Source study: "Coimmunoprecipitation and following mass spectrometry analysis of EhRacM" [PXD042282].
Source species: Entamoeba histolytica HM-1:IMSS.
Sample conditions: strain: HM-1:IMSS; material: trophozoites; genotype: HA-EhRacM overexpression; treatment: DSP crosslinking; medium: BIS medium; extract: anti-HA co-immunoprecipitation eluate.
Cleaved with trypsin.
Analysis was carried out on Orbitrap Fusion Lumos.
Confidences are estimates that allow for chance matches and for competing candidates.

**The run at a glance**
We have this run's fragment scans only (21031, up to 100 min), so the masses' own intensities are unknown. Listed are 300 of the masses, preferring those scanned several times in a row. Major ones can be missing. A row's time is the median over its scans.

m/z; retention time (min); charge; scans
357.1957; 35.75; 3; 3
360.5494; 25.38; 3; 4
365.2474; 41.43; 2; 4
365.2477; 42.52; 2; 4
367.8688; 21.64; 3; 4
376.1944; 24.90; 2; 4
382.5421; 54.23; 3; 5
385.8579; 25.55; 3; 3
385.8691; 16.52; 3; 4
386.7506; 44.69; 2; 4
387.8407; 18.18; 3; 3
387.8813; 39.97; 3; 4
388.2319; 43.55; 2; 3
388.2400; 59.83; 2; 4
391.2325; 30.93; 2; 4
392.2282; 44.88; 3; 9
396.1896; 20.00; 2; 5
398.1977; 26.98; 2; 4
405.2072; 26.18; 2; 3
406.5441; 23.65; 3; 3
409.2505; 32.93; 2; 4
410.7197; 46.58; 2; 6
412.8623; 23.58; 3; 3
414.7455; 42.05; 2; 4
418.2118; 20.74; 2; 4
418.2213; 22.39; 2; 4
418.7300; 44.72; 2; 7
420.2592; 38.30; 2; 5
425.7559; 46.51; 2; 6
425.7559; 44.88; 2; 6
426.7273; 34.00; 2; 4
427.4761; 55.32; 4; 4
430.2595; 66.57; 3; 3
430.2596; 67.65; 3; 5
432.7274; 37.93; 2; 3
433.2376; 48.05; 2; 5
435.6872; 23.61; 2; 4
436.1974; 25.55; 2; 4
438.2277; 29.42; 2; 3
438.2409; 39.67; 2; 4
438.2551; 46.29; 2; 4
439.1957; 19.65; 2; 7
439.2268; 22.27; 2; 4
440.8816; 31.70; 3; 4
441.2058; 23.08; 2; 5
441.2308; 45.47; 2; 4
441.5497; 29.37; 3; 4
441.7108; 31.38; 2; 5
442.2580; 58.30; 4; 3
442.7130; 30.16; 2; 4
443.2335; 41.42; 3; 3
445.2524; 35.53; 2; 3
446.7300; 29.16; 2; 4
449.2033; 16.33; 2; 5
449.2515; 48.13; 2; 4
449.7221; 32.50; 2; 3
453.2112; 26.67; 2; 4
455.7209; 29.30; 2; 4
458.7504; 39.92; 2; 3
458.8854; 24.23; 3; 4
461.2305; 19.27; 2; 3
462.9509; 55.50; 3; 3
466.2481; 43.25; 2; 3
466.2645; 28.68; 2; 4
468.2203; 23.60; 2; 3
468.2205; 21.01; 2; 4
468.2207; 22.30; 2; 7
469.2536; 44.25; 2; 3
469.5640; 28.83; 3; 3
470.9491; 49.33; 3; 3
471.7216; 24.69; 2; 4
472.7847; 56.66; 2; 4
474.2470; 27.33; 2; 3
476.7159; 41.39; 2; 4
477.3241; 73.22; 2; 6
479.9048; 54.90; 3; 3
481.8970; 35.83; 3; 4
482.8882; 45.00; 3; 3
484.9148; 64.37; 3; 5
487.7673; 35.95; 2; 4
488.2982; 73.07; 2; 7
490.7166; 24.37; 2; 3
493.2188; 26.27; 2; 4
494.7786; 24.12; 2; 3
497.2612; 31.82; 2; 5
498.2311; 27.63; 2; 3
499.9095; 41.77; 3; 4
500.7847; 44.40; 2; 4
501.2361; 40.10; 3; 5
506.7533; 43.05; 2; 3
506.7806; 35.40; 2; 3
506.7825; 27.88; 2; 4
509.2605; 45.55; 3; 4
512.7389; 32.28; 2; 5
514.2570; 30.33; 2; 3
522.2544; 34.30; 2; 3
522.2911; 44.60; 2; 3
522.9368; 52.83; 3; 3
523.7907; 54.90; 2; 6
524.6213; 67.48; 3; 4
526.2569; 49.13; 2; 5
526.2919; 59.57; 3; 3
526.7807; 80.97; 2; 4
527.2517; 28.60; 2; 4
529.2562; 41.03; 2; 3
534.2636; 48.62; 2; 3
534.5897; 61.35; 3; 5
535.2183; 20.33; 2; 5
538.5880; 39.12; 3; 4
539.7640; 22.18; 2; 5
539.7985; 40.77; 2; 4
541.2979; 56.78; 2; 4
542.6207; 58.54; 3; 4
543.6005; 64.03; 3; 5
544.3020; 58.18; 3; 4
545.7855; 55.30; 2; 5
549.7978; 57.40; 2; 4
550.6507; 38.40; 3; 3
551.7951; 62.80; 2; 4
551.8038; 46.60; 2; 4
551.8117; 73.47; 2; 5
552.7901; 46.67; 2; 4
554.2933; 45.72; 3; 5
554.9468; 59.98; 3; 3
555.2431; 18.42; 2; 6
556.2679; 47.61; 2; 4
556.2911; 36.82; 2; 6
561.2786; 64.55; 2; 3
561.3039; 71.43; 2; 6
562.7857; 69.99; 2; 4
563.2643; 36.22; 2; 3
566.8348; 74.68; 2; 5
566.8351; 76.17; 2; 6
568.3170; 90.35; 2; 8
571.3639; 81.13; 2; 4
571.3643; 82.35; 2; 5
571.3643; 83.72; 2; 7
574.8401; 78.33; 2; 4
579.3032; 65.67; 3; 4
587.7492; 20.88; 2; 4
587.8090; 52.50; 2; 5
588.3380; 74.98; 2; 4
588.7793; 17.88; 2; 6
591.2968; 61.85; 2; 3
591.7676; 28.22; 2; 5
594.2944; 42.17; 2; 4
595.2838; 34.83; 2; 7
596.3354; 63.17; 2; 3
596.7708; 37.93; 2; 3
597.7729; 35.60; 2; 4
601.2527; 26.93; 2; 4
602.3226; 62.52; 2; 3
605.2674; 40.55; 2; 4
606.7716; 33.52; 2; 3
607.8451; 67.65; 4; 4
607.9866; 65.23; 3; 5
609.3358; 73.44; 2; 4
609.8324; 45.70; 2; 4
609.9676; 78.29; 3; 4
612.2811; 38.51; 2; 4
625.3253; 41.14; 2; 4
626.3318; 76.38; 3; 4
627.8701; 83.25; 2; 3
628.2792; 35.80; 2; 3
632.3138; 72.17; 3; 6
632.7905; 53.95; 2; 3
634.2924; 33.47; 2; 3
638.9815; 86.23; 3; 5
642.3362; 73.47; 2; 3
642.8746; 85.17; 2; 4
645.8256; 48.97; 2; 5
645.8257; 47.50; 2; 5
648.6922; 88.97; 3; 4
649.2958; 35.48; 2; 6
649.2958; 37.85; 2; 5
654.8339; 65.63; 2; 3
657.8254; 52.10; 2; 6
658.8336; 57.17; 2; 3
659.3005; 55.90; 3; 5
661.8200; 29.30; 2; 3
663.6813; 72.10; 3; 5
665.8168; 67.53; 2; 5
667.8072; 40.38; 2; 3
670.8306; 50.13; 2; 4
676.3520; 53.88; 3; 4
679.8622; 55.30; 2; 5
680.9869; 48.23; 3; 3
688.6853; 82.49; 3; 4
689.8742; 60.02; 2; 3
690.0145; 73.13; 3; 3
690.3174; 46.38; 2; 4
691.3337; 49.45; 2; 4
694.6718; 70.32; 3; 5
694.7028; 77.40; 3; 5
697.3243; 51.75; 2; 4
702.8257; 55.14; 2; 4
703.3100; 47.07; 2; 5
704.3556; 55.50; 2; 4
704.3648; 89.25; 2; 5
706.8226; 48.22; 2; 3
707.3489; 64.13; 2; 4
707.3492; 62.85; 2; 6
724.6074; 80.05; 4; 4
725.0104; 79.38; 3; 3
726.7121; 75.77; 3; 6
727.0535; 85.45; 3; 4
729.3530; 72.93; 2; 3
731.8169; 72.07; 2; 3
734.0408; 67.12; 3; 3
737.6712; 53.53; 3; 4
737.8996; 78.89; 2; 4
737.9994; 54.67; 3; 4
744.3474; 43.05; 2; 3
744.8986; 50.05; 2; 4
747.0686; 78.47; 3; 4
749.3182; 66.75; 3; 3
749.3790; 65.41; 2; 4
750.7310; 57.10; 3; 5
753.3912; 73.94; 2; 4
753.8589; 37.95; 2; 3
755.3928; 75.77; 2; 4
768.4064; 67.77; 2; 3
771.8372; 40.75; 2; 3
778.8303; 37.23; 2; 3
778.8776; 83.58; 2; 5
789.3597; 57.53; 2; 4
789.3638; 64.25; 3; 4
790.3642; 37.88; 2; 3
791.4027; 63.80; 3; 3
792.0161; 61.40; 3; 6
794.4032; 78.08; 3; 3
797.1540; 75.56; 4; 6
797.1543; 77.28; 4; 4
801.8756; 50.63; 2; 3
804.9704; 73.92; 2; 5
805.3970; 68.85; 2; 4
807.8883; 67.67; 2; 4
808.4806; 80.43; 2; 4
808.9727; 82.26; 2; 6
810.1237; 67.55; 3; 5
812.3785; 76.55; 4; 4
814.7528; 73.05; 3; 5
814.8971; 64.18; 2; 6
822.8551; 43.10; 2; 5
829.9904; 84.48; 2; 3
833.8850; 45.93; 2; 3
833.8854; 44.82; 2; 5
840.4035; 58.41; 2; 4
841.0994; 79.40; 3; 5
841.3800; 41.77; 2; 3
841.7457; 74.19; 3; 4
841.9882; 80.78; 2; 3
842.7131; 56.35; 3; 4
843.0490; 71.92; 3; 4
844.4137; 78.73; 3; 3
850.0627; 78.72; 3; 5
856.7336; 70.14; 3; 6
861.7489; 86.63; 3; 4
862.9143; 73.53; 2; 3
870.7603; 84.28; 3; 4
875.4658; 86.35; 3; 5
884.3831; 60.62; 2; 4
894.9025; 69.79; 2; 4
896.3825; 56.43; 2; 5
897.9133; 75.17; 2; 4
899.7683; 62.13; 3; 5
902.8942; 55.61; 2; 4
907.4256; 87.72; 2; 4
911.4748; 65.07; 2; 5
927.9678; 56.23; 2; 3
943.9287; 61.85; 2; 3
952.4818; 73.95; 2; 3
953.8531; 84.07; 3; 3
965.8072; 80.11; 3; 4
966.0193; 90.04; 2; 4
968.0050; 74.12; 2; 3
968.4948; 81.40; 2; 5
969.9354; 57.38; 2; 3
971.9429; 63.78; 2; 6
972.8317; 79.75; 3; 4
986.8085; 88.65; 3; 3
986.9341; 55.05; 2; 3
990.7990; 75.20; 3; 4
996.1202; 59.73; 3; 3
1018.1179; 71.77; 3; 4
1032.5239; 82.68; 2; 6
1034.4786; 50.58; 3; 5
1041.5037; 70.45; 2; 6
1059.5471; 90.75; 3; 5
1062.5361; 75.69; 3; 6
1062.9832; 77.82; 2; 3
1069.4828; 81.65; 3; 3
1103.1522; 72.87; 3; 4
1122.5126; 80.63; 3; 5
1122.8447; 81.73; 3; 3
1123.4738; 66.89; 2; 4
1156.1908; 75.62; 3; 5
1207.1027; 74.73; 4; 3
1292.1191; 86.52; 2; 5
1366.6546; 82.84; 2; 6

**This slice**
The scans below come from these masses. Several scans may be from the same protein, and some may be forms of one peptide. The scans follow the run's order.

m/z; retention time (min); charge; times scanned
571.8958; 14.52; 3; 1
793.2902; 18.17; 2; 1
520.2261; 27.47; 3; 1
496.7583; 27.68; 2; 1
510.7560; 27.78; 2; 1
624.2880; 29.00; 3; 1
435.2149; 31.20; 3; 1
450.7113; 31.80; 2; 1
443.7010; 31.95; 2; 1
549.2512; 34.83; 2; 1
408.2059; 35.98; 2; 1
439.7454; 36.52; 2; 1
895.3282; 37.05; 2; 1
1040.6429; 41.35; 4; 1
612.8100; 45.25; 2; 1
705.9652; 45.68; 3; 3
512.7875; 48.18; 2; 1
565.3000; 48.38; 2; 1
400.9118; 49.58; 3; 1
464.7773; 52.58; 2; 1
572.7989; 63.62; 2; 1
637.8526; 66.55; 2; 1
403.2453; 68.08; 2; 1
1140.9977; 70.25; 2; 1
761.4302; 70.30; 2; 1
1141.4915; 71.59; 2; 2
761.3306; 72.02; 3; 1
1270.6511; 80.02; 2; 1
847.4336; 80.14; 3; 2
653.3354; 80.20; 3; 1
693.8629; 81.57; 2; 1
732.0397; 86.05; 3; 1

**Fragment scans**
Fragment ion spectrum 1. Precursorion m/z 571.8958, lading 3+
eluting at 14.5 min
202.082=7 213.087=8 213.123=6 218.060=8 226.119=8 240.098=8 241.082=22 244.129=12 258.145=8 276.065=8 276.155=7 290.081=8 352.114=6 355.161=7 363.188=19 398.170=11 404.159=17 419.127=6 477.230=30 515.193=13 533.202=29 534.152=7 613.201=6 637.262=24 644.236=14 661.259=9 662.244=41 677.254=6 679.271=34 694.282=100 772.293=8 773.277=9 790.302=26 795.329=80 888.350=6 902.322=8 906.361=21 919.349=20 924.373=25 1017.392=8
Candidate: KDC[+57.0215]EEQETGC[+57.0215]NSEK
Estimated probability: 99%
Lower-ranked matches: none found
Assigned peaks: 694.282 (y6), 795.329 (y7), 662.244 (b5), 477.230 (y4), 533.202 (b4), 790.302 (b6), 924.373 (y8), 637.262 (y5), 906.361 (y8-H2O), 919.349 (b7), 363.188 (y3), 404.159 (b3), 644.236 (b5-H2O), 515.193 (b4-H2O), 244.129 (b2), 398.170 (y7(2+)), 773.277 (b6-NH3), 772.293 (b6-H2O), 258.145 (y2-H2O), 290.081 (C[+57.0215]E internal), 218.060 (GC[+57.0215] internal), 226.119 (b2-H2O), 902.322 (b7-NH3), 276.065 (DC[+57.0215] internal), 276.155 (y2), 202.082 (NS internal), 534.152 (DC[+57.0215]EE internal), 677.254 (y6-NH3)

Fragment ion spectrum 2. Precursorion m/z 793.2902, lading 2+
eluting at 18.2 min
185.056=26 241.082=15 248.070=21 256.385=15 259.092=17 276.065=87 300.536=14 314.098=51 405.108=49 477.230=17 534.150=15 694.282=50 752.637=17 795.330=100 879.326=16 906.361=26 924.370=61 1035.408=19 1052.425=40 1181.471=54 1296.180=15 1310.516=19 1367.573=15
Relative to scan 1, this peptide measures about 128.10 Da lighter. Shared peaks include scan 1's y4, y6, y7 and y8. Moved by the same mass: that scan's b3 to 276.065 (b2 here), b4 to 405.108 (b3 here), b5 to 534.150 (b4 here).
Candidate: DC[+57.0215]EEQETGC[+57.0215]NSEK
Estimated probability: 99%
Lower-ranked matches: none found
Assigned peaks: 795.330 (y7), 276.065 (b2), 924.370 (y8), 1181.471 (y10), 694.282 (y6), 405.108 (b3), 1052.425 (y9), 906.361 (y8-H2O), 248.070 (a2), 1310.516 (y11), 1035.408 (y9-NH3), 477.230 (y4), 259.092 (EE internal), 534.150 (b4), 241.082 (EE-H2O internal)

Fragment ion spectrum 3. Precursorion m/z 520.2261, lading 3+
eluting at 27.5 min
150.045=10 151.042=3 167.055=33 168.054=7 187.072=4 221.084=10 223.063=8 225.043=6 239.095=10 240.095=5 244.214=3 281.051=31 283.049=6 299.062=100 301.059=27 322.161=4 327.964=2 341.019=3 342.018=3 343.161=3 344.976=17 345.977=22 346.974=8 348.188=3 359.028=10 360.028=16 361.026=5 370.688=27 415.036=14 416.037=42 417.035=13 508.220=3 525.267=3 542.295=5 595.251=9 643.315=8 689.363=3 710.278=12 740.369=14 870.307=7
Candidate: AKVNEFC[+57.0215]DSC[+57.0215]NSK
Estimated probability: 90%
Lower-ranked matches: none found
Assigned peaks: 710.278 (y6), 595.251 (y5), 870.307 (y7), 542.295 (b5), 348.188 (y3), 508.220 (y4), 689.363 (b6), 525.267 (b5-NH3)

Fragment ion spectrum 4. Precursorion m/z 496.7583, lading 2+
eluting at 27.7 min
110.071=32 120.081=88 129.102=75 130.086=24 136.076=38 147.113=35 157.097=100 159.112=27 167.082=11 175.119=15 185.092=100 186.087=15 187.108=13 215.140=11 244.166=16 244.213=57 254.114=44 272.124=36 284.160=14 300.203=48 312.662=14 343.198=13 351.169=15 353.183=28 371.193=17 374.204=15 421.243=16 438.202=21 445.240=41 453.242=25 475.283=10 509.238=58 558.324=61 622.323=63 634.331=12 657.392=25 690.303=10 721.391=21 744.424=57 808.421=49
Candidate: SPSVIASGM[+15.9949]K
Estimated probability: 99%
Lower-ranked matches: none found
Assigned peaks: 157.097 (a2), 185.092 (b2), 129.102 (y1-H2O), 622.323 (y6), 558.324 (y6-CH4SO), 509.238 (y5), 744.424 (y8-CH4SO), 808.421 (y8), 254.114 (b3-H2O), 445.240 (y5-CH4SO), 272.124 (b3), 147.113 (y1), 353.183 (b4-H2O), 159.112 (SV-CO internal), 453.242 (y9(2+)), 657.392 (y7-CH4SO), 130.086 (y1-NH3), 721.391 (y7), 438.202 (y4), 371.193 (b4), 421.243 (y9-CH4SO(2+)), 351.169 (y3), 374.204 (y4-CH4SO), 284.160 (PSV internal), 343.198 (a4), 187.108 (SV internal), 167.082 (b2-H2O)

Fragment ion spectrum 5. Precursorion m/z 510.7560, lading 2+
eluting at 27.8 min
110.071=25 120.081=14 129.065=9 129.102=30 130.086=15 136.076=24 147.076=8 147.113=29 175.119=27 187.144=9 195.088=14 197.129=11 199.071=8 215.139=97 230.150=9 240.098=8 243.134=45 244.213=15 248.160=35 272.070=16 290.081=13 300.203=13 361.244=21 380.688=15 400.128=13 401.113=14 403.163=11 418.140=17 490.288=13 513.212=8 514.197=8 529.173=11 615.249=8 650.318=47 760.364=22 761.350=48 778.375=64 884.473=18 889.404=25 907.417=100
Candidate: IEQC[+57.0215]EITK
Estimated probability: 99%
Lower-ranked matches: none found
Assigned peaks: 907.417 (y7), 215.139 (a2), 778.375 (y6), 761.350 (y6-NH3), 650.318 (y5), 243.134 (b2), 248.160 (y2), 129.102 (y1-H2O), 147.113 (y1), 889.404 (y7-H2O), 760.364 (y6-H2O), 361.244 (y3), 418.140 (EQC[+57.0215] internal), 272.070 (C[+57.0215]E-H2O internal), 130.086 (y1-NH3), 380.688 (y6-H2O(2+)), 290.081 (C[+57.0215]E internal), 490.288 (y4), 400.128 (EQC[+57.0215]-H2O internal), 403.163 (C[+57.0215]EI internal), 230.150 (y2-H2O), 513.212 (b4-H2O), 514.197 (b4-NH3)

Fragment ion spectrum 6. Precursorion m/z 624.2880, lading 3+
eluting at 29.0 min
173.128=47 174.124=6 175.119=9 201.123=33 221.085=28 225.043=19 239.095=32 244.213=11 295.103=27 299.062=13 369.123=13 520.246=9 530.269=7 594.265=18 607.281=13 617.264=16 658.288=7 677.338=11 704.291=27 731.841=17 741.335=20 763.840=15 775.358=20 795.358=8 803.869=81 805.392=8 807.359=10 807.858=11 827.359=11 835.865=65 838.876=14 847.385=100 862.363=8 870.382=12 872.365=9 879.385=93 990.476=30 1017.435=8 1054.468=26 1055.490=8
Candidate: TVLC[+57.0215]SIDKNDDNSFDK
Estimated probability: 35%
Lower-ranked matches: none found
Assigned peaks: 835.865 (y14(2+)), 173.128 (a2), 201.123 (b2), 731.841 (b13(2+)), 827.359 (y14-NH3(2+))

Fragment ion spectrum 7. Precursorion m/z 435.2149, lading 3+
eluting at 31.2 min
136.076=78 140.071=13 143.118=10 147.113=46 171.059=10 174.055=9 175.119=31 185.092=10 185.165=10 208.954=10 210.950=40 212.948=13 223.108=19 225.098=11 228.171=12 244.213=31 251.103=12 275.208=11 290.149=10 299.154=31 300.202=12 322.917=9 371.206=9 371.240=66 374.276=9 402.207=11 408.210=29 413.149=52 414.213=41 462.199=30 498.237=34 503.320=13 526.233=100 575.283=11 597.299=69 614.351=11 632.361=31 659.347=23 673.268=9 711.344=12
Candidate: QTSYLNPESHK
Estimated probability: 90%
Lower-ranked matches: none found
Assigned peaks: 136.076 (Imm-Y), 597.299 (y5), 147.113 (y1), 299.154 (y5(2+)), 462.199 (b4-H2O), 711.344 (y6), 575.283 (b5-H2O), 290.149 (y5-H2O(2+)), 371.206 (y3)

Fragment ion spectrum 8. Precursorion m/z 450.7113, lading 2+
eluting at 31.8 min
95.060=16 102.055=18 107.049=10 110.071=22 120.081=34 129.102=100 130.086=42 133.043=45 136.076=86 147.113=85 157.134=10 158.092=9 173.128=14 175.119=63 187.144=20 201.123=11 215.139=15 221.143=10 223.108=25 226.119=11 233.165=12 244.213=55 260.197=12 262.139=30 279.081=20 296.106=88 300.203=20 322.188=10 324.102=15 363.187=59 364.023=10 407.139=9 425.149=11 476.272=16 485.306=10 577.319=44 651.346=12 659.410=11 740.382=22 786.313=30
Candidate: C[+57.0215]YTITDK
Estimated probability: 99%
Lower-ranked matches: none found
Assigned peaks: 129.102 (y1-H2O), 296.106 (a2), 136.076 (Imm-Y), 147.113 (y1), 363.187 (y3), 133.043 (a1), 577.319 (y5), 130.086 (y1-NH3), 262.139 (y2), 740.382 (y6), 187.144 (TI-CO internal), 476.272 (y4), 324.102 (b2), 215.139 (TI internal), 425.149 (b3), 407.139 (b3-H2O)

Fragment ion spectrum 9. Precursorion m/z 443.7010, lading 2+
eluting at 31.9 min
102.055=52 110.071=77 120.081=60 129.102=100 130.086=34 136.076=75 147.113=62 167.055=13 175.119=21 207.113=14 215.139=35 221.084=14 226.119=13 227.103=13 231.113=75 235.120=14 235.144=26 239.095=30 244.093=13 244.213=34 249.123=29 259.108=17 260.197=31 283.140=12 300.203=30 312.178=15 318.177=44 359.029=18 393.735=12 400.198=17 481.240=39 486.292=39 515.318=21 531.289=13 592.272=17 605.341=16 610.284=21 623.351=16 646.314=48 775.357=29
Candidate: EFEYGNK
Estimated probability: 99%
Lower-ranked matches: none found
Assigned peaks: 129.102 (y1-H2O), 136.076 (Imm-Y), 147.113 (y1), 120.081 (Imm-F), 102.055 (a1), 318.177 (y3), 481.240 (y4), 130.086 (y1-NH3), 249.123 (a2), 610.284 (y5), 592.272 (y5-H2O), 259.108 (b2-H2O)

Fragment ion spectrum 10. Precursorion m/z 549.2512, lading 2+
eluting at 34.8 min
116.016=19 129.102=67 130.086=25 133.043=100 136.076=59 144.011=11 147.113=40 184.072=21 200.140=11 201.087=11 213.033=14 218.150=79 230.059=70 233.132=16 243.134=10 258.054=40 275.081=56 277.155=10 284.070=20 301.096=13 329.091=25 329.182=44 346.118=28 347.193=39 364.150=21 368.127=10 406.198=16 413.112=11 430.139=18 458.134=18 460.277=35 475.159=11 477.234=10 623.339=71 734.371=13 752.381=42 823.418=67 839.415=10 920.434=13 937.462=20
Candidate: C[+57.0215]NAEYLEAK
Estimated probability: 99%
Lower-ranked matches: none found
Assigned peaks: 133.043 (a1), 218.150 (y2), 623.339 (y5), 129.102 (y1-H2O), 823.418 (y7), 136.076 (Imm-Y), 275.081 (b2), 329.182 (y3-H2O), 752.381 (y6), 147.113 (y1), 258.054 (b2-NH3), 347.193 (y3), 460.277 (y4), 346.118 (b3), 130.086 (y1-NH3), 329.091 (b3-NH3), 364.150 (AEY internal), 937.462 (y8), 458.134 (b4-NH3), 406.198 (EYL internal), 920.434 (y8-NH3), 734.371 (y6-H2O), 200.140 (y2-H2O), 201.087 (AE internal), 475.159 (b4), 243.134 (LE internal), 477.234 (AEYL internal), 277.155 (YL internal)

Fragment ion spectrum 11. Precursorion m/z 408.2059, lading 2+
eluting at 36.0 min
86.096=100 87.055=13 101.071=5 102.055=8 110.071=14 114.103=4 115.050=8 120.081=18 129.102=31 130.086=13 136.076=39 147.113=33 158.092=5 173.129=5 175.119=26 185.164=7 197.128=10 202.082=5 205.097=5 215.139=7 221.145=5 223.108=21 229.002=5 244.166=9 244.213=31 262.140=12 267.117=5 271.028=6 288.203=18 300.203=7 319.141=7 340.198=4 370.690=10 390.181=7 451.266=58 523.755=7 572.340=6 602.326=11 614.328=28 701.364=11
Candidate: GGSYYIR
Estimated probability: 99%
Lower-ranked matches: none found
Assigned peaks: 86.096 (Imm-L/I), 451.266 (y3), 136.076 (Imm-Y), 614.328 (y4), 175.119 (y1), 288.203 (y2), 87.055 (a2), 701.364 (y5), 370.690 (y6-H2O(2+)), 115.050 (b2), 158.092 (y1-NH3), 202.082 (b3)

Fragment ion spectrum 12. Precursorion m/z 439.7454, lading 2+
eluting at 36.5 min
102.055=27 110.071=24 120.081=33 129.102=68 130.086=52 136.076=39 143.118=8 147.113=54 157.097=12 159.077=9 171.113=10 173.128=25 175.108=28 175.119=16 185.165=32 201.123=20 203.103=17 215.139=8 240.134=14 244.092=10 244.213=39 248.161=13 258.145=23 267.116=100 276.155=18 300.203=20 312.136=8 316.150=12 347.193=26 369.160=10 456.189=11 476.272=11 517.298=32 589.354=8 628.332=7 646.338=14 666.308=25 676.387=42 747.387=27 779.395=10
Candidate: TTSIDLTK
Estimated probability: 99%
Lower-ranked matches: none found
Assigned peaks: 129.102 (y1-H2O), 147.113 (y1), 130.086 (y1-NH3), 676.387 (y6), 175.108 (a2), 203.103 (b2), 248.161 (y2), 316.150 (SID internal), 476.272 (y4), 589.354 (y5)

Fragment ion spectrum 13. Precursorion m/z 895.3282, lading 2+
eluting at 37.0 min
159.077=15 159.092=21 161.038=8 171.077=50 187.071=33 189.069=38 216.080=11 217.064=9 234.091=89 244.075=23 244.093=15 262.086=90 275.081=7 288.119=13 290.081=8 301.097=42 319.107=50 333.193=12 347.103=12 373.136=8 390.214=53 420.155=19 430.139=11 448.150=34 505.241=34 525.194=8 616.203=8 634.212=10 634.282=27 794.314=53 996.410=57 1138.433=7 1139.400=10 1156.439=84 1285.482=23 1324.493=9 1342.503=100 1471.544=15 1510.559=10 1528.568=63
Candidate: C[+57.0215]TGEGEC[+57.0215]TTC[+57.0215]EDGWK
Estimated probability: 99%
Lower-ranked matches: none found
Assigned peaks: 1342.503 (y11), 262.086 (b2), 234.091 (a2), 1156.439 (y9), 1528.568 (y13), 996.410 (y8), 794.314 (y6), 390.214 (y3), 319.107 (b3), 301.097 (b3-H2O), 448.150 (b4), 505.241 (y4), 187.071 (GE internal), 634.282 (y5), 244.075 (b2-H2O), 1285.482 (y10), 159.092 (Imm-W), 420.155 (a4), 244.093 (GEG internal), 1471.544 (y12), 159.077 (TG internal), 288.119 (TGE internal), 333.193 (y2), 347.103 (GEC[+57.0215] internal), 430.139 (b4-H2O), 1510.559 (y13-H2O), 634.212 (b6), 1324.493 (y11-H2O), 616.203 (b6-H2O), 290.081 (EC[+57.0215] internal), 373.136 (GEGE internal), 1138.433 (y9-H2O)

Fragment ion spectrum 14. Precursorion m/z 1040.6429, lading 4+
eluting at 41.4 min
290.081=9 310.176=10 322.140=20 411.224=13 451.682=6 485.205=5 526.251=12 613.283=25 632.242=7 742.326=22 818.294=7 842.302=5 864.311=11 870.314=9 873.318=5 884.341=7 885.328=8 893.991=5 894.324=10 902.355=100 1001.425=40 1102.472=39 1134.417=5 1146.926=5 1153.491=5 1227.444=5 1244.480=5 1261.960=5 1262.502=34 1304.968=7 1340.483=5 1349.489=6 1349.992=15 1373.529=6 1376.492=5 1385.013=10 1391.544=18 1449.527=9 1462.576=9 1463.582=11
Candidate: TGYYM[+15.9949]SNGEC[+57.0215]KPC[+57.0215]TNHC[+57.0215]SEC[+57.0215]SSAAEC[+57.0215]TVC[+57.0215]ESDTYK
Estimated probability: 90%
Lower-ranked matches: none found
Assigned peaks: 902.355 (y7), 1001.425 (y8), 1102.472 (y9), 1262.502 (y10), 613.283 (y5), 742.326 (y6), 322.140 (b3), 1391.544 (y11), 1349.992 (b23(2+) iso1), 411.224 (y3), 526.251 (y4), 1463.582 (y12 iso1), 310.176 (y2), 1385.013 (b24(2+)), 1462.576 (y12), 290.081 (EC[+57.0215] internal), 1449.527 (b25(2+)), 885.328 (y7-NH3), 632.242 (b5), 884.341 (y7-H2O), 818.294 (b20(3+)), 1304.968 (b22-H2O(2+)), 1349.489 (b23(2+)), 1373.529 (y11-H2O), 451.682 (y7(2+)), 1340.483 (b23-H2O(2+)), 485.205 (b4), 1146.926 (b19(2+)), 1376.492 (b24-NH3(2+))

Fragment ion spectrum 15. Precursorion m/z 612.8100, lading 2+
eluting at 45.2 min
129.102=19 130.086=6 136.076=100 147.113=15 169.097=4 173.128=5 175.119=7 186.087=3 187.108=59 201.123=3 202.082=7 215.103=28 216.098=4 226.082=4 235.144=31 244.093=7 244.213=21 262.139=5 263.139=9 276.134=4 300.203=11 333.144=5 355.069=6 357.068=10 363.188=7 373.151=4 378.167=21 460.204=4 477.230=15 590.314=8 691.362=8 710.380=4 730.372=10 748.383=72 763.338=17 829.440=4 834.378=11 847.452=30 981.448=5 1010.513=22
Candidate: DVYVGTINTDK
Estimated probability: 99%
Lower-ranked matches: none found
Assigned peaks: 136.076 (Imm-Y), 748.383 (b7), 187.108 (a2), 235.144 (VY-CO internal), 847.452 (y8), 215.103 (b2), 1010.513 (y9), 378.167 (b3), 129.102 (y1-H2O), 477.230 (b4), 147.113 (y1), 730.372 (b7-H2O), 263.139 (VY internal), 691.362 (y6), 590.314 (y5), 363.188 (y3), 130.086 (y1-NH3), 262.139 (y2), 829.440 (y8-H2O), 216.098 (NT internal), 460.204 (y4-NH3)

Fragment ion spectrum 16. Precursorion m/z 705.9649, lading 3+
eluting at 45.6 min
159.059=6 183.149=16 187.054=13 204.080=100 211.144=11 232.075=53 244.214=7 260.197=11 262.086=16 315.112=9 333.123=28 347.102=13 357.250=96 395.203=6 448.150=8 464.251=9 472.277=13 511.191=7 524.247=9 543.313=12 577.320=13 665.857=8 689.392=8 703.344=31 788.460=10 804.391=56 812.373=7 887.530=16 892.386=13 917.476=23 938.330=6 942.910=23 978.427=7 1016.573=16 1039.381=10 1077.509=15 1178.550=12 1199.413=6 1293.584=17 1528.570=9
Candidate: C[+57.0215]ATC[+57.0215]SDKDTC[+57.0215]LTC[+57.0215]ADPLK
Estimated probability: 99%
Lower-ranked matches: none found
Assigned peaks: 204.080 (a2), 357.250 (y3), 804.391 (y7), 232.075 (b2), 703.344 (y6), 333.123 (b3), 942.910 (y16(2+)), 917.476 (y8), 1293.584 (y11), 183.149 (PL-CO internal), 262.086 (TC[+57.0215] internal), 1077.509 (y9), 347.102 (C[+57.0215]AD internal), 472.277 (y4), 892.386 (y15(2+)), 543.313 (y5), 1178.550 (y10), 211.144 (PL internal), 260.197 (y2), 1039.381 (b9), 315.112 (b3-H2O), 448.150 (TC[+57.0215]AD internal), 978.427 (y17(2+)), 812.373 (y14(2+)), 511.191 (b9-H2O(2+)), 938.330 (b8), 1199.413 (b10)

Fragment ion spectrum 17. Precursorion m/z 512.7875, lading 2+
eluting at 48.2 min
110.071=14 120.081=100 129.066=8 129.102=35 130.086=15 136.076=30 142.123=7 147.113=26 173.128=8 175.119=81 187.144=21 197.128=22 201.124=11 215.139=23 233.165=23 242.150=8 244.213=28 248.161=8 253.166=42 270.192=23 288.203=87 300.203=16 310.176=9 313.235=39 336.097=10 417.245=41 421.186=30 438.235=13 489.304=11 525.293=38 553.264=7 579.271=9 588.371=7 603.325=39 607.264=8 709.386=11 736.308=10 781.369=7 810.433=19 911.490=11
Candidate: LTTSSIQFK
Estimated probability: 99%
Lower-ranked matches: none found
Assigned peaks: 120.081 (Imm-F), 129.102 (y1-H2O), 147.113 (y1), 215.139 (b2), 197.128 (b2-H2O), 187.144 (a2), 810.433 (y7), 130.086 (y1-NH3), 911.490 (y8), 709.386 (y6)

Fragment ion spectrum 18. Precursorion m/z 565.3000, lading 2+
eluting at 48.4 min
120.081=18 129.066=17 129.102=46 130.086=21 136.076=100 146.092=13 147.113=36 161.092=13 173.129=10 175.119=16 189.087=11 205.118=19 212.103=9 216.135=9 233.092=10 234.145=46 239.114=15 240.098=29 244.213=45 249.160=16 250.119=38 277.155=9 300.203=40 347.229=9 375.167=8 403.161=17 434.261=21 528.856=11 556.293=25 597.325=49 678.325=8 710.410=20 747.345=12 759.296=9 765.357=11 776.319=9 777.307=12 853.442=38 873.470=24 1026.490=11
Candidate: QQYIYSISK
Estimated probability: 99%
Lower-ranked matches: none found
Assigned peaks: 136.076 (Imm-Y), 597.325 (y5), 129.102 (y1-H2O), 234.145 (y2), 147.113 (y1), 240.098 (b2-NH3), 556.293 (precursor-H2O(2+)), 873.470 (y7), 434.261 (y4), 130.086 (y1-NH3), 710.410 (y6), 403.161 (b3-NH3), 249.160 (YI-CO internal), 239.114 (b2-H2O), 765.357 (b6-H2O), 347.229 (y3), 216.135 (y2-H2O), 277.155 (YI internal), 678.325 (b5-H2O)

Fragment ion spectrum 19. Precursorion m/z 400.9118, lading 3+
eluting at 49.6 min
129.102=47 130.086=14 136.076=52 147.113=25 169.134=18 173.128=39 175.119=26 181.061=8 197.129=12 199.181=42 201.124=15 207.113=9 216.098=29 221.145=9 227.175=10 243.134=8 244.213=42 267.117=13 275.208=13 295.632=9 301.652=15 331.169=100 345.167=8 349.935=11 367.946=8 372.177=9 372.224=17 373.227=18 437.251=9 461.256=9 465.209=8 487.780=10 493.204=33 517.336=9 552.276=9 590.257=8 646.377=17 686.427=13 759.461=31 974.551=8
Candidate: LLSQLEEIKK
Estimated probability: 99%
Lower-ranked matches: none found
Assigned peaks: 129.102 (y1-H2O), 199.181 (a2), 759.461 (y6), 147.113 (y1), 646.377 (y5), 130.086 (y1-NH3), 275.208 (y2), 227.175 (b2), 487.780 (y8(2+)), 517.336 (y4), 372.177 (LEE internal), 974.551 (y8)

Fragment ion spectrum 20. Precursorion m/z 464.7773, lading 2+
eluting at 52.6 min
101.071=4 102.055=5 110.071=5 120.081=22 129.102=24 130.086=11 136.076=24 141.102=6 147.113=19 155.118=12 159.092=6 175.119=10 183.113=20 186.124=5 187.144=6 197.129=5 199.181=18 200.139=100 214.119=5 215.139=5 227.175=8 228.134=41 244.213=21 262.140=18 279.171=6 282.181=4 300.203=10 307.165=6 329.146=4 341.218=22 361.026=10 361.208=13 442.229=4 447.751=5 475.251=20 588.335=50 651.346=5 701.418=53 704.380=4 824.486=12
Candidate: NLILNVDK
Estimated probability: 99%
Lower-ranked matches: none found
Assigned peaks: 200.139 (a2), 701.418 (y6), 588.335 (y5), 228.134 (b2), 129.102 (y1-H2O), 341.218 (b3), 475.251 (y4), 147.113 (y1), 199.181 (LI-CO internal), 262.140 (y2), 361.208 (y3), 130.086 (y1-NH3), 227.175 (LI internal), 214.119 (NV internal), 186.124 (NV-CO internal), 329.146 (NVD internal), 442.229 (LNVD internal)

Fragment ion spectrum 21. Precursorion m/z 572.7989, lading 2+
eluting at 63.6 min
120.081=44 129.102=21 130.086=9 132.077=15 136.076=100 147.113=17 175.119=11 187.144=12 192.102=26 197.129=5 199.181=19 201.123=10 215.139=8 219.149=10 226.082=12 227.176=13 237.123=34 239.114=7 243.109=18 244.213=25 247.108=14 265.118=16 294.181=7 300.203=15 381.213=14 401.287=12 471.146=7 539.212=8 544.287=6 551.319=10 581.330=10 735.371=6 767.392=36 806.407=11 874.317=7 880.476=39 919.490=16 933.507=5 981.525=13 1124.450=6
Candidate: YTLGESLSFK
Estimated probability: 99%
Lower-ranked matches: none found
Assigned peaks: 136.076 (Imm-Y), 120.081 (Imm-F), 880.476 (y8), 767.392 (y7), 237.123 (a2), 129.102 (y1-H2O), 147.113 (y1), 265.118 (b2), 247.108 (b2-H2O), 381.213 (y3), 981.525 (y9), 187.144 (TL-CO internal), 201.123 (SL internal), 581.330 (y5), 130.086 (y1-NH3), 215.139 (TL internal), 294.181 (y2), 197.129 (TL-H2O internal)

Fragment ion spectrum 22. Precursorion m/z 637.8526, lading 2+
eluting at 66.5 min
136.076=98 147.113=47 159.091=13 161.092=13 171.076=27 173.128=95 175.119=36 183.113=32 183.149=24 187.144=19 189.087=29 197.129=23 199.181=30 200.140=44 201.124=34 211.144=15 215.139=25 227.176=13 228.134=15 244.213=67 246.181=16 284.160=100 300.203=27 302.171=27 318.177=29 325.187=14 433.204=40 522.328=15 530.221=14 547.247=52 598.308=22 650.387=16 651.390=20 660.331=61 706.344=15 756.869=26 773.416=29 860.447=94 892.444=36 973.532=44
Candidate: STLLSIINN[+0.9840]GNK
Estimated probability: 95%
Lower-ranked matches: none found
Assigned peaks: 284.160 (b3-H2O), 173.128 (LS-CO internal), 860.447 (y8), 660.331 (y6), 547.247 (y5), 147.113 (y1), 200.140 (IN-CO internal), 973.532 (y9), 433.204 (y4), 201.124 (LS internal), 183.113 (LS-H2O internal), 199.181 (LL-CO internal), 773.416 (y7), 189.087 (b2), 318.177 (y3), 302.171 (b3), 171.076 (b2-H2O), 215.139 (TL internal), 197.129 (TL-H2O internal), 187.144 (TL-CO internal), 228.134 (IN internal), 530.221 (y5-NH3), 161.092 (a2), 227.176 (LL internal)

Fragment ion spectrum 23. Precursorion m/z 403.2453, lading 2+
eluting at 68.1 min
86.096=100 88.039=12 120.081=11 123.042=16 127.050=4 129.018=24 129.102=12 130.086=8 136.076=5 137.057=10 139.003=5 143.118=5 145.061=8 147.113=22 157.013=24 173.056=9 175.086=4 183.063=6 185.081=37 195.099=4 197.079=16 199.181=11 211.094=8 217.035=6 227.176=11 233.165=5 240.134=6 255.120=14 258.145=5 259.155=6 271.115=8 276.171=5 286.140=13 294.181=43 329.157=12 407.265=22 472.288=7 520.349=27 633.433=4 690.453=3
Candidate: DGLIIFK
Estimated probability: 99%
Lower-ranked matches: none found
Assigned peaks: 86.096 (Imm-L/I), 294.181 (y2), 520.349 (y4), 147.113 (y1), 407.265 (y3), 286.140 (b3), 129.102 (y1-H2O), 88.039 (a1), 227.176 (LI internal), 199.181 (LI-CO internal), 120.081 (Imm-F), 173.056 (b2), 145.061 (a2), 130.086 (y1-NH3), 258.145 (a3), 276.171 (y2-H2O), 633.433 (y5), 690.453 (y6)

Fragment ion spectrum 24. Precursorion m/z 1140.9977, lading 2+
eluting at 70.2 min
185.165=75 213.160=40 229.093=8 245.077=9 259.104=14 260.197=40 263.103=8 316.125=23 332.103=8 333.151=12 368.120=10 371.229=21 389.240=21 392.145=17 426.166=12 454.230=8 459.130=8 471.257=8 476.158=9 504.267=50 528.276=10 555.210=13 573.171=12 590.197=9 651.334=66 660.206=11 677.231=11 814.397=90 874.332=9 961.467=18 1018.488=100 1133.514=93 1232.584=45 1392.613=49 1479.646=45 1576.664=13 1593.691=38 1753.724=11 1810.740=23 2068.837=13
Candidate: VISGNGC[+57.0215]NSC[+57.0215]VDGFYFDEIK
Estimated probability: 99%
Lower-ranked matches: none found
Assigned peaks: 1018.488 (y8), 1133.514 (y9), 814.397 (y6), 185.165 (a2), 651.334 (y5), 504.267 (y4), 1392.613 (y11), 1232.584 (y10), 1479.646 (y12), 213.160 (b2), 260.197 (y2), 1593.691 (y13), 316.125 (SGNG internal), 1810.740 (y15), 389.240 (y3), 371.229 (y3-H2O), 961.467 (y7), 392.145 (FDE internal), 259.104 (SGN internal), 1576.664 (y13-NH3), 555.210 (YFDE internal), 2068.837 (y18), 426.166 (YFD internal), 1753.724 (y14), 528.276 (b6), 245.077 (DE internal), 263.103 (FD internal), 471.257 (b5), 454.230 (b5-NH3), 229.093 (GNG internal), 332.103 (NGC[+57.0215] internal)

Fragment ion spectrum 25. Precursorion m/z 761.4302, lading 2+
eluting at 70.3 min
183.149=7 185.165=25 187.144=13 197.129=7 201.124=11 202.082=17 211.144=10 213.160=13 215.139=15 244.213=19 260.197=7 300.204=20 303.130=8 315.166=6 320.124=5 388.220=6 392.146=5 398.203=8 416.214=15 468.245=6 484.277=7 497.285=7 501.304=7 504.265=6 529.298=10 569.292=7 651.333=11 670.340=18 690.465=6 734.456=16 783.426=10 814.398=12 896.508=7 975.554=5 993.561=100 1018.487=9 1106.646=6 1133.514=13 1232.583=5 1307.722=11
Candidate: LTSNLPLITTSSFK
Estimated probability: 99%
Lower-ranked matches: none found
Assigned peaks: 993.561 (y9), 670.340 (y6), 202.082 (SN internal), 215.139 (b2), 416.214 (b4), 187.144 (a2), 1307.722 (y12), 783.426 (y7), 211.144 (LP internal), 529.298 (b5), 398.203 (b4-H2O), 303.130 (TSN internal), 183.149 (LP-CO internal), 896.508 (y8), 197.129 (b2-H2O), 501.304 (a5), 569.292 (y5), 497.285 (y9(2+)), 315.166 (SNL internal), 388.220 (a4), 1106.646 (y10), 468.245 (y4), 975.554 (y9-H2O)

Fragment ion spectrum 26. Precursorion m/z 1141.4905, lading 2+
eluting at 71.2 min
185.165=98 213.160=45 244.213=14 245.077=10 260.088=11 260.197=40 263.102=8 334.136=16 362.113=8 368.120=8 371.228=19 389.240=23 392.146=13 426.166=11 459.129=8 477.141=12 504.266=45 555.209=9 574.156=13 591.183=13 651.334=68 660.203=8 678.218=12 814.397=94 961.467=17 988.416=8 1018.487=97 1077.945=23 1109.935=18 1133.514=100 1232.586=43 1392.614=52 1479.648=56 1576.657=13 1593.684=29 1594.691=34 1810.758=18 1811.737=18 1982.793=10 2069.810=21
Against scan 24, this peptide measures about 0.99 Da heavier. Recurring here: that scan's y6, y7, y8, y9, y10, y11, y12 and y13. Moved by the same mass: scan 24's y18 to 2069.810.
Candidate: VISGN[+0.9840]GC[+57.0215]NSC[+57.0215]VDGFYFDEIK
Estimated probability: 90%
Lower-ranked matches: none found
Assigned peaks: 1133.514 (y9), 185.165 (a2), 1018.487 (y8), 814.397 (y6), 651.334 (y5), 1479.648 (y12), 1392.614 (y11), 504.266 (y4), 213.160 (b2), 1232.586 (y10), 260.197 (y2), 1594.691 (y13 iso1), 1593.684 (y13), 389.240 (y3), 2069.810 (y18), 371.228 (y3-H2O), 961.467 (y7), 1576.657 (y13-NH3), 392.146 (FDE internal), 426.166 (YFD internal), 260.088 (SGN[+0.9840] internal), 1982.793 (y17), 245.077 (DE internal), 555.209 (YFDE internal), 362.113 (C[+57.0215]NS internal), 263.102 (FD internal)

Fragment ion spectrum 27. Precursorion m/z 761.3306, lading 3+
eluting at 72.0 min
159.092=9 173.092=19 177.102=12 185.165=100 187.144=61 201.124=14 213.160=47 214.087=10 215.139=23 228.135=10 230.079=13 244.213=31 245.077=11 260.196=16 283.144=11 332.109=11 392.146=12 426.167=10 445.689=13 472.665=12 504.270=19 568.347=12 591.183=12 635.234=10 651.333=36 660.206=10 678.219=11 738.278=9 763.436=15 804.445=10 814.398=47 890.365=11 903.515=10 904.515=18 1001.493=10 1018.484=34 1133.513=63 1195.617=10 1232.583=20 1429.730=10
The same neutral mass as scan 26, in a different charge state. Shared peaks include scan 26's b2, y2, y4, y5, y6, y8, y9 and y10.
Candidate: VISGN[+0.9840]GC[+57.0215]NSC[+57.0215]VDGFYFDEIK
Estimated probability: 75%
Lower-ranked matches: VISGNGC[+57.0215]N[+0.9840]SC[+57.0215]VDGFYFDEIK (confidence 10%)
Too few site-determining ions to place the modification firmly.
Assigned peaks for the first candidate: 185.165 (a2), 1133.513 (y9), 213.160 (b2), 814.398 (y6), 651.333 (y5), 1018.484 (y8), 1232.583 (y10), 504.270 (y4), 260.196 (y2), 201.124 (IS internal), 230.079 (GN[+0.9840]G internal), 392.146 (FDE internal), 890.365 (b9), 245.077 (DE internal), 426.167 (YFD internal)

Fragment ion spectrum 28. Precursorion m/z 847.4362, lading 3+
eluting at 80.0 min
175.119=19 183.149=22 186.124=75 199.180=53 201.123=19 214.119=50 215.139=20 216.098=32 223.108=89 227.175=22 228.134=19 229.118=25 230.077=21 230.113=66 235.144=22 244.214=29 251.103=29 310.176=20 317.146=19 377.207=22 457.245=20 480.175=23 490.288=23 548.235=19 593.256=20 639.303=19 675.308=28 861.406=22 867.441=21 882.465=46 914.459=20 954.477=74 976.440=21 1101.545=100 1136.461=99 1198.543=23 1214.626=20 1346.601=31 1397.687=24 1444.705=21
Candidate: NVIGTLSNVEIEGATQETNIFYK
Estimated probability: 60%
Lower-ranked matches: none found
Assigned peaks: 186.124 (a2), 214.119 (b2), 914.459 (y7), 310.176 (y2), 457.245 (y3)
Probably co-isolated: SYDNLFSTFELTEK, 2+, precursor 847.40. Ions: 251.103 (b2), 480.175 (b4), 490.288 (y4), 593.256 (b5), 867.441 (y7), 954.477 (y8), 1101.545 (y9), 1214.626 (y10)

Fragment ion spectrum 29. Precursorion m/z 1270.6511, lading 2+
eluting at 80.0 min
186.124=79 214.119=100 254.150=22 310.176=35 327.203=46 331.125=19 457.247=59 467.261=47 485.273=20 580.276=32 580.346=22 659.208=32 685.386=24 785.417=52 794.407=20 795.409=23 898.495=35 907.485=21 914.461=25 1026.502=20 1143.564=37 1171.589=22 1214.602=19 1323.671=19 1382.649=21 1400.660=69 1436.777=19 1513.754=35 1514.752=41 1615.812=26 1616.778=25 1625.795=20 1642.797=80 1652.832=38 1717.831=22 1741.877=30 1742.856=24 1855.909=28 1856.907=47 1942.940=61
Candidate: NVIGTLSNVEIEGATQETNIFYK
Estimated probability: 99%
Lower-ranked matches: none found
Assigned peaks: 214.119 (b2), 1642.797 (y14), 186.124 (a2), 1400.660 (y12), 1942.940 (y17), 457.247 (y3), 785.417 (y6), 467.261 (b5-H2O), 1856.907 (b18), 327.203 (b3), 1514.752 (y13 iso1), 1143.564 (y9), 310.176 (y2), 1513.754 (y13), 898.495 (b9), 1741.877 (y15), 1855.909 (y16), 914.461 (y7), 685.386 (b7), 580.346 (b6-H2O), 1382.649 (y12-H2O), 1625.795 (y14-NH3), 485.273 (b5), 1214.602 (y10)

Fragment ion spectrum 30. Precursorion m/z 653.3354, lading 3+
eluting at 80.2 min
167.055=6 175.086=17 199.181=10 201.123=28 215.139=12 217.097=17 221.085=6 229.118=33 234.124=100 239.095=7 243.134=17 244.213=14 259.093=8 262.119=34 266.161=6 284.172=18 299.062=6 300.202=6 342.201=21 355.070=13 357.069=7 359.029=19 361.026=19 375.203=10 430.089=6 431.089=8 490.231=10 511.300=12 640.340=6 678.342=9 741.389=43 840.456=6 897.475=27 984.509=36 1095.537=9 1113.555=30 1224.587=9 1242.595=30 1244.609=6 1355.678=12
Candidate: NFIDILEESGVTENLHK
Estimated probability: 99%
Lower-ranked matches: none found
Assigned peaks: 234.124 (a2), 741.389 (y6), 984.509 (y9), 262.119 (b2), 229.118 (ID internal), 1242.595 (y11), 1113.555 (y10), 201.123 (VT internal), 897.475 (y8), 342.201 (IDI internal), 284.172 (y2), 243.134 (LE internal), 1355.678 (y12), 215.139 (LE-CO internal), 511.300 (y4), 375.203 (b3), 490.231 (b4), 678.342 (y12(2+)), 1224.587 (y11-H2O), 1095.537 (y10-H2O), 259.093 (EE internal), 266.161 (y2-H2O), 840.456 (y7), 640.340 (y5)

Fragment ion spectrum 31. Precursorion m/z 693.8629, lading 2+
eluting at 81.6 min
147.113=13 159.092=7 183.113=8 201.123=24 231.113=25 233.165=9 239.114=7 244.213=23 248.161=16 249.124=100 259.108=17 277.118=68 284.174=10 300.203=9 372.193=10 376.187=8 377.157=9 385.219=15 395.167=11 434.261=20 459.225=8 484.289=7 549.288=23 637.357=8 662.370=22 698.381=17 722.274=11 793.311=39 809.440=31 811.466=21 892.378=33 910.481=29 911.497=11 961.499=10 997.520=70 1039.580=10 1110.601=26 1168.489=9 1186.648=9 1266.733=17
Candidate: EFISTFIDSVTK
Estimated probability: 99%
Lower-ranked matches: none found
Assigned peaks: 249.124 (a2), 997.520 (y9), 277.118 (b2), 809.440 (y7), 910.481 (y8), 1110.601 (y10), 201.123 (IS internal), 549.288 (y5), 662.370 (y6), 434.261 (y4), 259.108 (b2-H2O), 248.161 (y2), 147.113 (y1), 372.193 (b3-H2O), 376.187 (FID internal), 183.113 (IS-H2O internal), 459.225 (b4-H2O)
Probably co-isolated: HEQPDDAVFEVIDVVTHK, 3+, precursor 693.34. Ions: 284.174 (y2), 385.219 (y3), 395.167 (b3), 484.289 (y4), 698.381 (y6), 722.274 (b6), 793.311 (b7), 811.466 (y7), 892.378 (b8), 1039.580 (y9), 1168.489 (b10), 1186.648 (y10)

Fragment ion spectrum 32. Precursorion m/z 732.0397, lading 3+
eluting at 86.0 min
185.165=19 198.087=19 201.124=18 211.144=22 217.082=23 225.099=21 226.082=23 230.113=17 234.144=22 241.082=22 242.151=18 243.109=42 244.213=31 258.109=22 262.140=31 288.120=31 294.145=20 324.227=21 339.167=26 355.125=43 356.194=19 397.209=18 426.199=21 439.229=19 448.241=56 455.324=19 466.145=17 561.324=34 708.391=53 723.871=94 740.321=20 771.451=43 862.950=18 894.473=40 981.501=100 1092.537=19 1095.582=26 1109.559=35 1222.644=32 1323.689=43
Candidate: QENVSEAIDLISTHLFYSK
Estimated probability: 90%
Lower-ranked matches: none found
Assigned peaks: 448.241 (y7(2+)), 1323.689 (y11), 355.125 (b3-NH3), 288.120 (SEA internal), 1095.582 (y9), 241.082 (b2-NH3), 234.144 (y2), 258.109 (b2), 740.321 (b7-H2O), 439.229 (y7-H2O(2+)), 397.209 (y3), 230.113 (a2)

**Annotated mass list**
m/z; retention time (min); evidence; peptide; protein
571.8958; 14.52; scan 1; KDC[+57.0215]EEQETGC[+57.0215]NSEK; EGF-like domain-containing protein (A0A8U0WPN4)
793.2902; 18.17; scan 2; DC[+57.0215]EEQETGC[+57.0215]NSEK; EGF-like domain-containing protein (A0A8U0WPN4)
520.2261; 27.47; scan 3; AKVNEFC[+57.0215]DSC[+57.0215]NSK; EGF-like domain-containing protein (A0A8U0WPN4)
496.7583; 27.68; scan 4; SPSVIASGM[+15.9949]K; Serine-threonine-isoleucine rich protein, putative (C4LTM6)
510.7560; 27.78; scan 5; IEQC[+57.0215]EITK; Serine-threonine-isoleucine rich protein, putative (C4LTM6)
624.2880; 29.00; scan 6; TVLC[+57.0215]SIDKNDDNSFDK (only a guess); Serine-threonine-isoleucine rich protein, putative (C4LTM6), if the peptide is right
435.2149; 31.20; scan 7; QTSYLNPESHK; Serine-threonine-isoleucine rich protein, putative (C4LTM6)
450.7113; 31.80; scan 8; C[+57.0215]YTITDK; Serine-threonine-isoleucine rich protein, putative (C4LTM6)
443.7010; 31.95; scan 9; EFEYGNK; Serine-threonine-isoleucine rich protein, putative (C4LTM6)
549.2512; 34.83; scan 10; C[+57.0215]NAEYLEAK; EGF-like domain-containing protein (A0A8U0WPN4)
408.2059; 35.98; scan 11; GGSYYIR; Serine-threonine-isoleucine rich protein, putative (C4LTM6)
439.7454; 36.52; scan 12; TTSIDLTK; Serine-threonine-isoleucine rich protein, putative (C4LTM6)
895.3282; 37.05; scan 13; C[+57.0215]TGEGEC[+57.0215]TTC[+57.0215]EDGWK; EGF-like domain-containing protein (A0A8U0WPN4)
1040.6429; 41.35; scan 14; TGYYM[+15.9949]SNGEC[+57.0215]KPC[+57.0215]TNHC[+57.0215]SEC[+57.0215]SSAAEC[+57.0215]TVC[+57.0215]ESDTYK; EGF-like domain-containing protein (A0A8U0WPN4)
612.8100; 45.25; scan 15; DVYVGTINTDK; Serine-threonine-isoleucine rich protein, putative (C4LTM6)
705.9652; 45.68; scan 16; C[+57.0215]ATC[+57.0215]SDKDTC[+57.0215]LTC[+57.0215]ADPLK; EGF-like domain-containing protein (A0A8U0WPN4)
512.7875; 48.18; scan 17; LTTSSIQFK; Serine-threonine-isoleucine rich protein, putative (C4LTM6)
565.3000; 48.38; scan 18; QQYIYSISK; Serine-threonine-isoleucine rich protein, putative (C4LTM6)
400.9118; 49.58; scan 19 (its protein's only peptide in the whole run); LLSQLEEIKK; Uncharacterized protein (C4LZI7) (rests on one peptide)
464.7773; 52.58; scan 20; NLILNVDK; Serine-threonine-isoleucine rich protein, putative (C4LTM6)
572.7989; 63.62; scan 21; YTLGESLSFK; Serine-threonine-isoleucine rich protein, putative (C4LTM6)
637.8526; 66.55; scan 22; STLLSIINN[+0.9840]GNK; Serine-threonine-isoleucine rich protein, putative (C4LTM6)
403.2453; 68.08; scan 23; DGLIIFK; Serine-threonine-isoleucine rich protein, putative (C4LTM6)
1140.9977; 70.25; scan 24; VISGNGC[+57.0215]NSC[+57.0215]VDGFYFDEIK; EGF-like domain-containing protein (A0A8U0WPN4)
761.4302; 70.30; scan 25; LTSNLPLITTSSFK; Serine-threonine-isoleucine rich protein, putative (C4LTM6)
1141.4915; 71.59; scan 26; VISGN[+0.9840]GC[+57.0215]NSC[+57.0215]VDGFYFDEIK; EGF-like domain-containing protein (A0A8U0WPN4)
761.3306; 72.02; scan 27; VISGN[+0.9840]GC[+57.0215]NSC[+57.0215]VDGFYFDEIK (site uncertain); EGF-like domain-containing protein (A0A8U0WPN4)
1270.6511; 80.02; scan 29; NVIGTLSNVEIEGATQETNIFYK; Serine-threonine-isoleucine rich protein, putative (C4LTM6)
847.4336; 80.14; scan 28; NVIGTLSNVEIEGATQETNIFYK (uncertain); Serine-threonine-isoleucine rich protein, putative (C4LTM6), if the peptide is right
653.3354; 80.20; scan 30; NFIDILEESGVTENLHK; Importin alpha (C4LUJ8)
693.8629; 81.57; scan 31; EFISTFIDSVTK; Importin alpha (C4LUJ8)
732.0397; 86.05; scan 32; QENVSEAIDLISTHLFYSK; Importin alpha (C4LUJ8)

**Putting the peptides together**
- Scans 1, 2, 3, 10, 13, 14, 16, 24, 26 and 27: 8 peptides of EGF-like domain-containing protein (EHI_006980, A0A8U0WPN4). These scans cover residues 845-862, 872-926, 944-957, 1006-1018, 1023-1031 and 1062-1076 of its 1101 residues.
- Scans 4, 5, 7, 8, 9, 11, 12, 15, 17, 18, 20, 21, 22, 23, 25 and 29: 16 peptides of Serine-threonine-isoleucine rich protein, putative (EHI_012330, C4LTM6). These scans cover residues 331-340, 644-657, 675-681, 712-723, 876-883, 1036-1042, 1049-1059, 1071-1080, 1277-1284, 1372-1378, 1462-1484, 1494-1501, 1599-1609, 1650-1658, 1751-1759 and 1791-1797 of its 2627 residues. Scans 6 and 28 may belong here too.
- Scans 30, 31 and 32: 3 peptides of Importin alpha (EHI_022850, C4LUJ8). These scans cover residues 58-76, 439-450 and 465-481 of its 509 residues.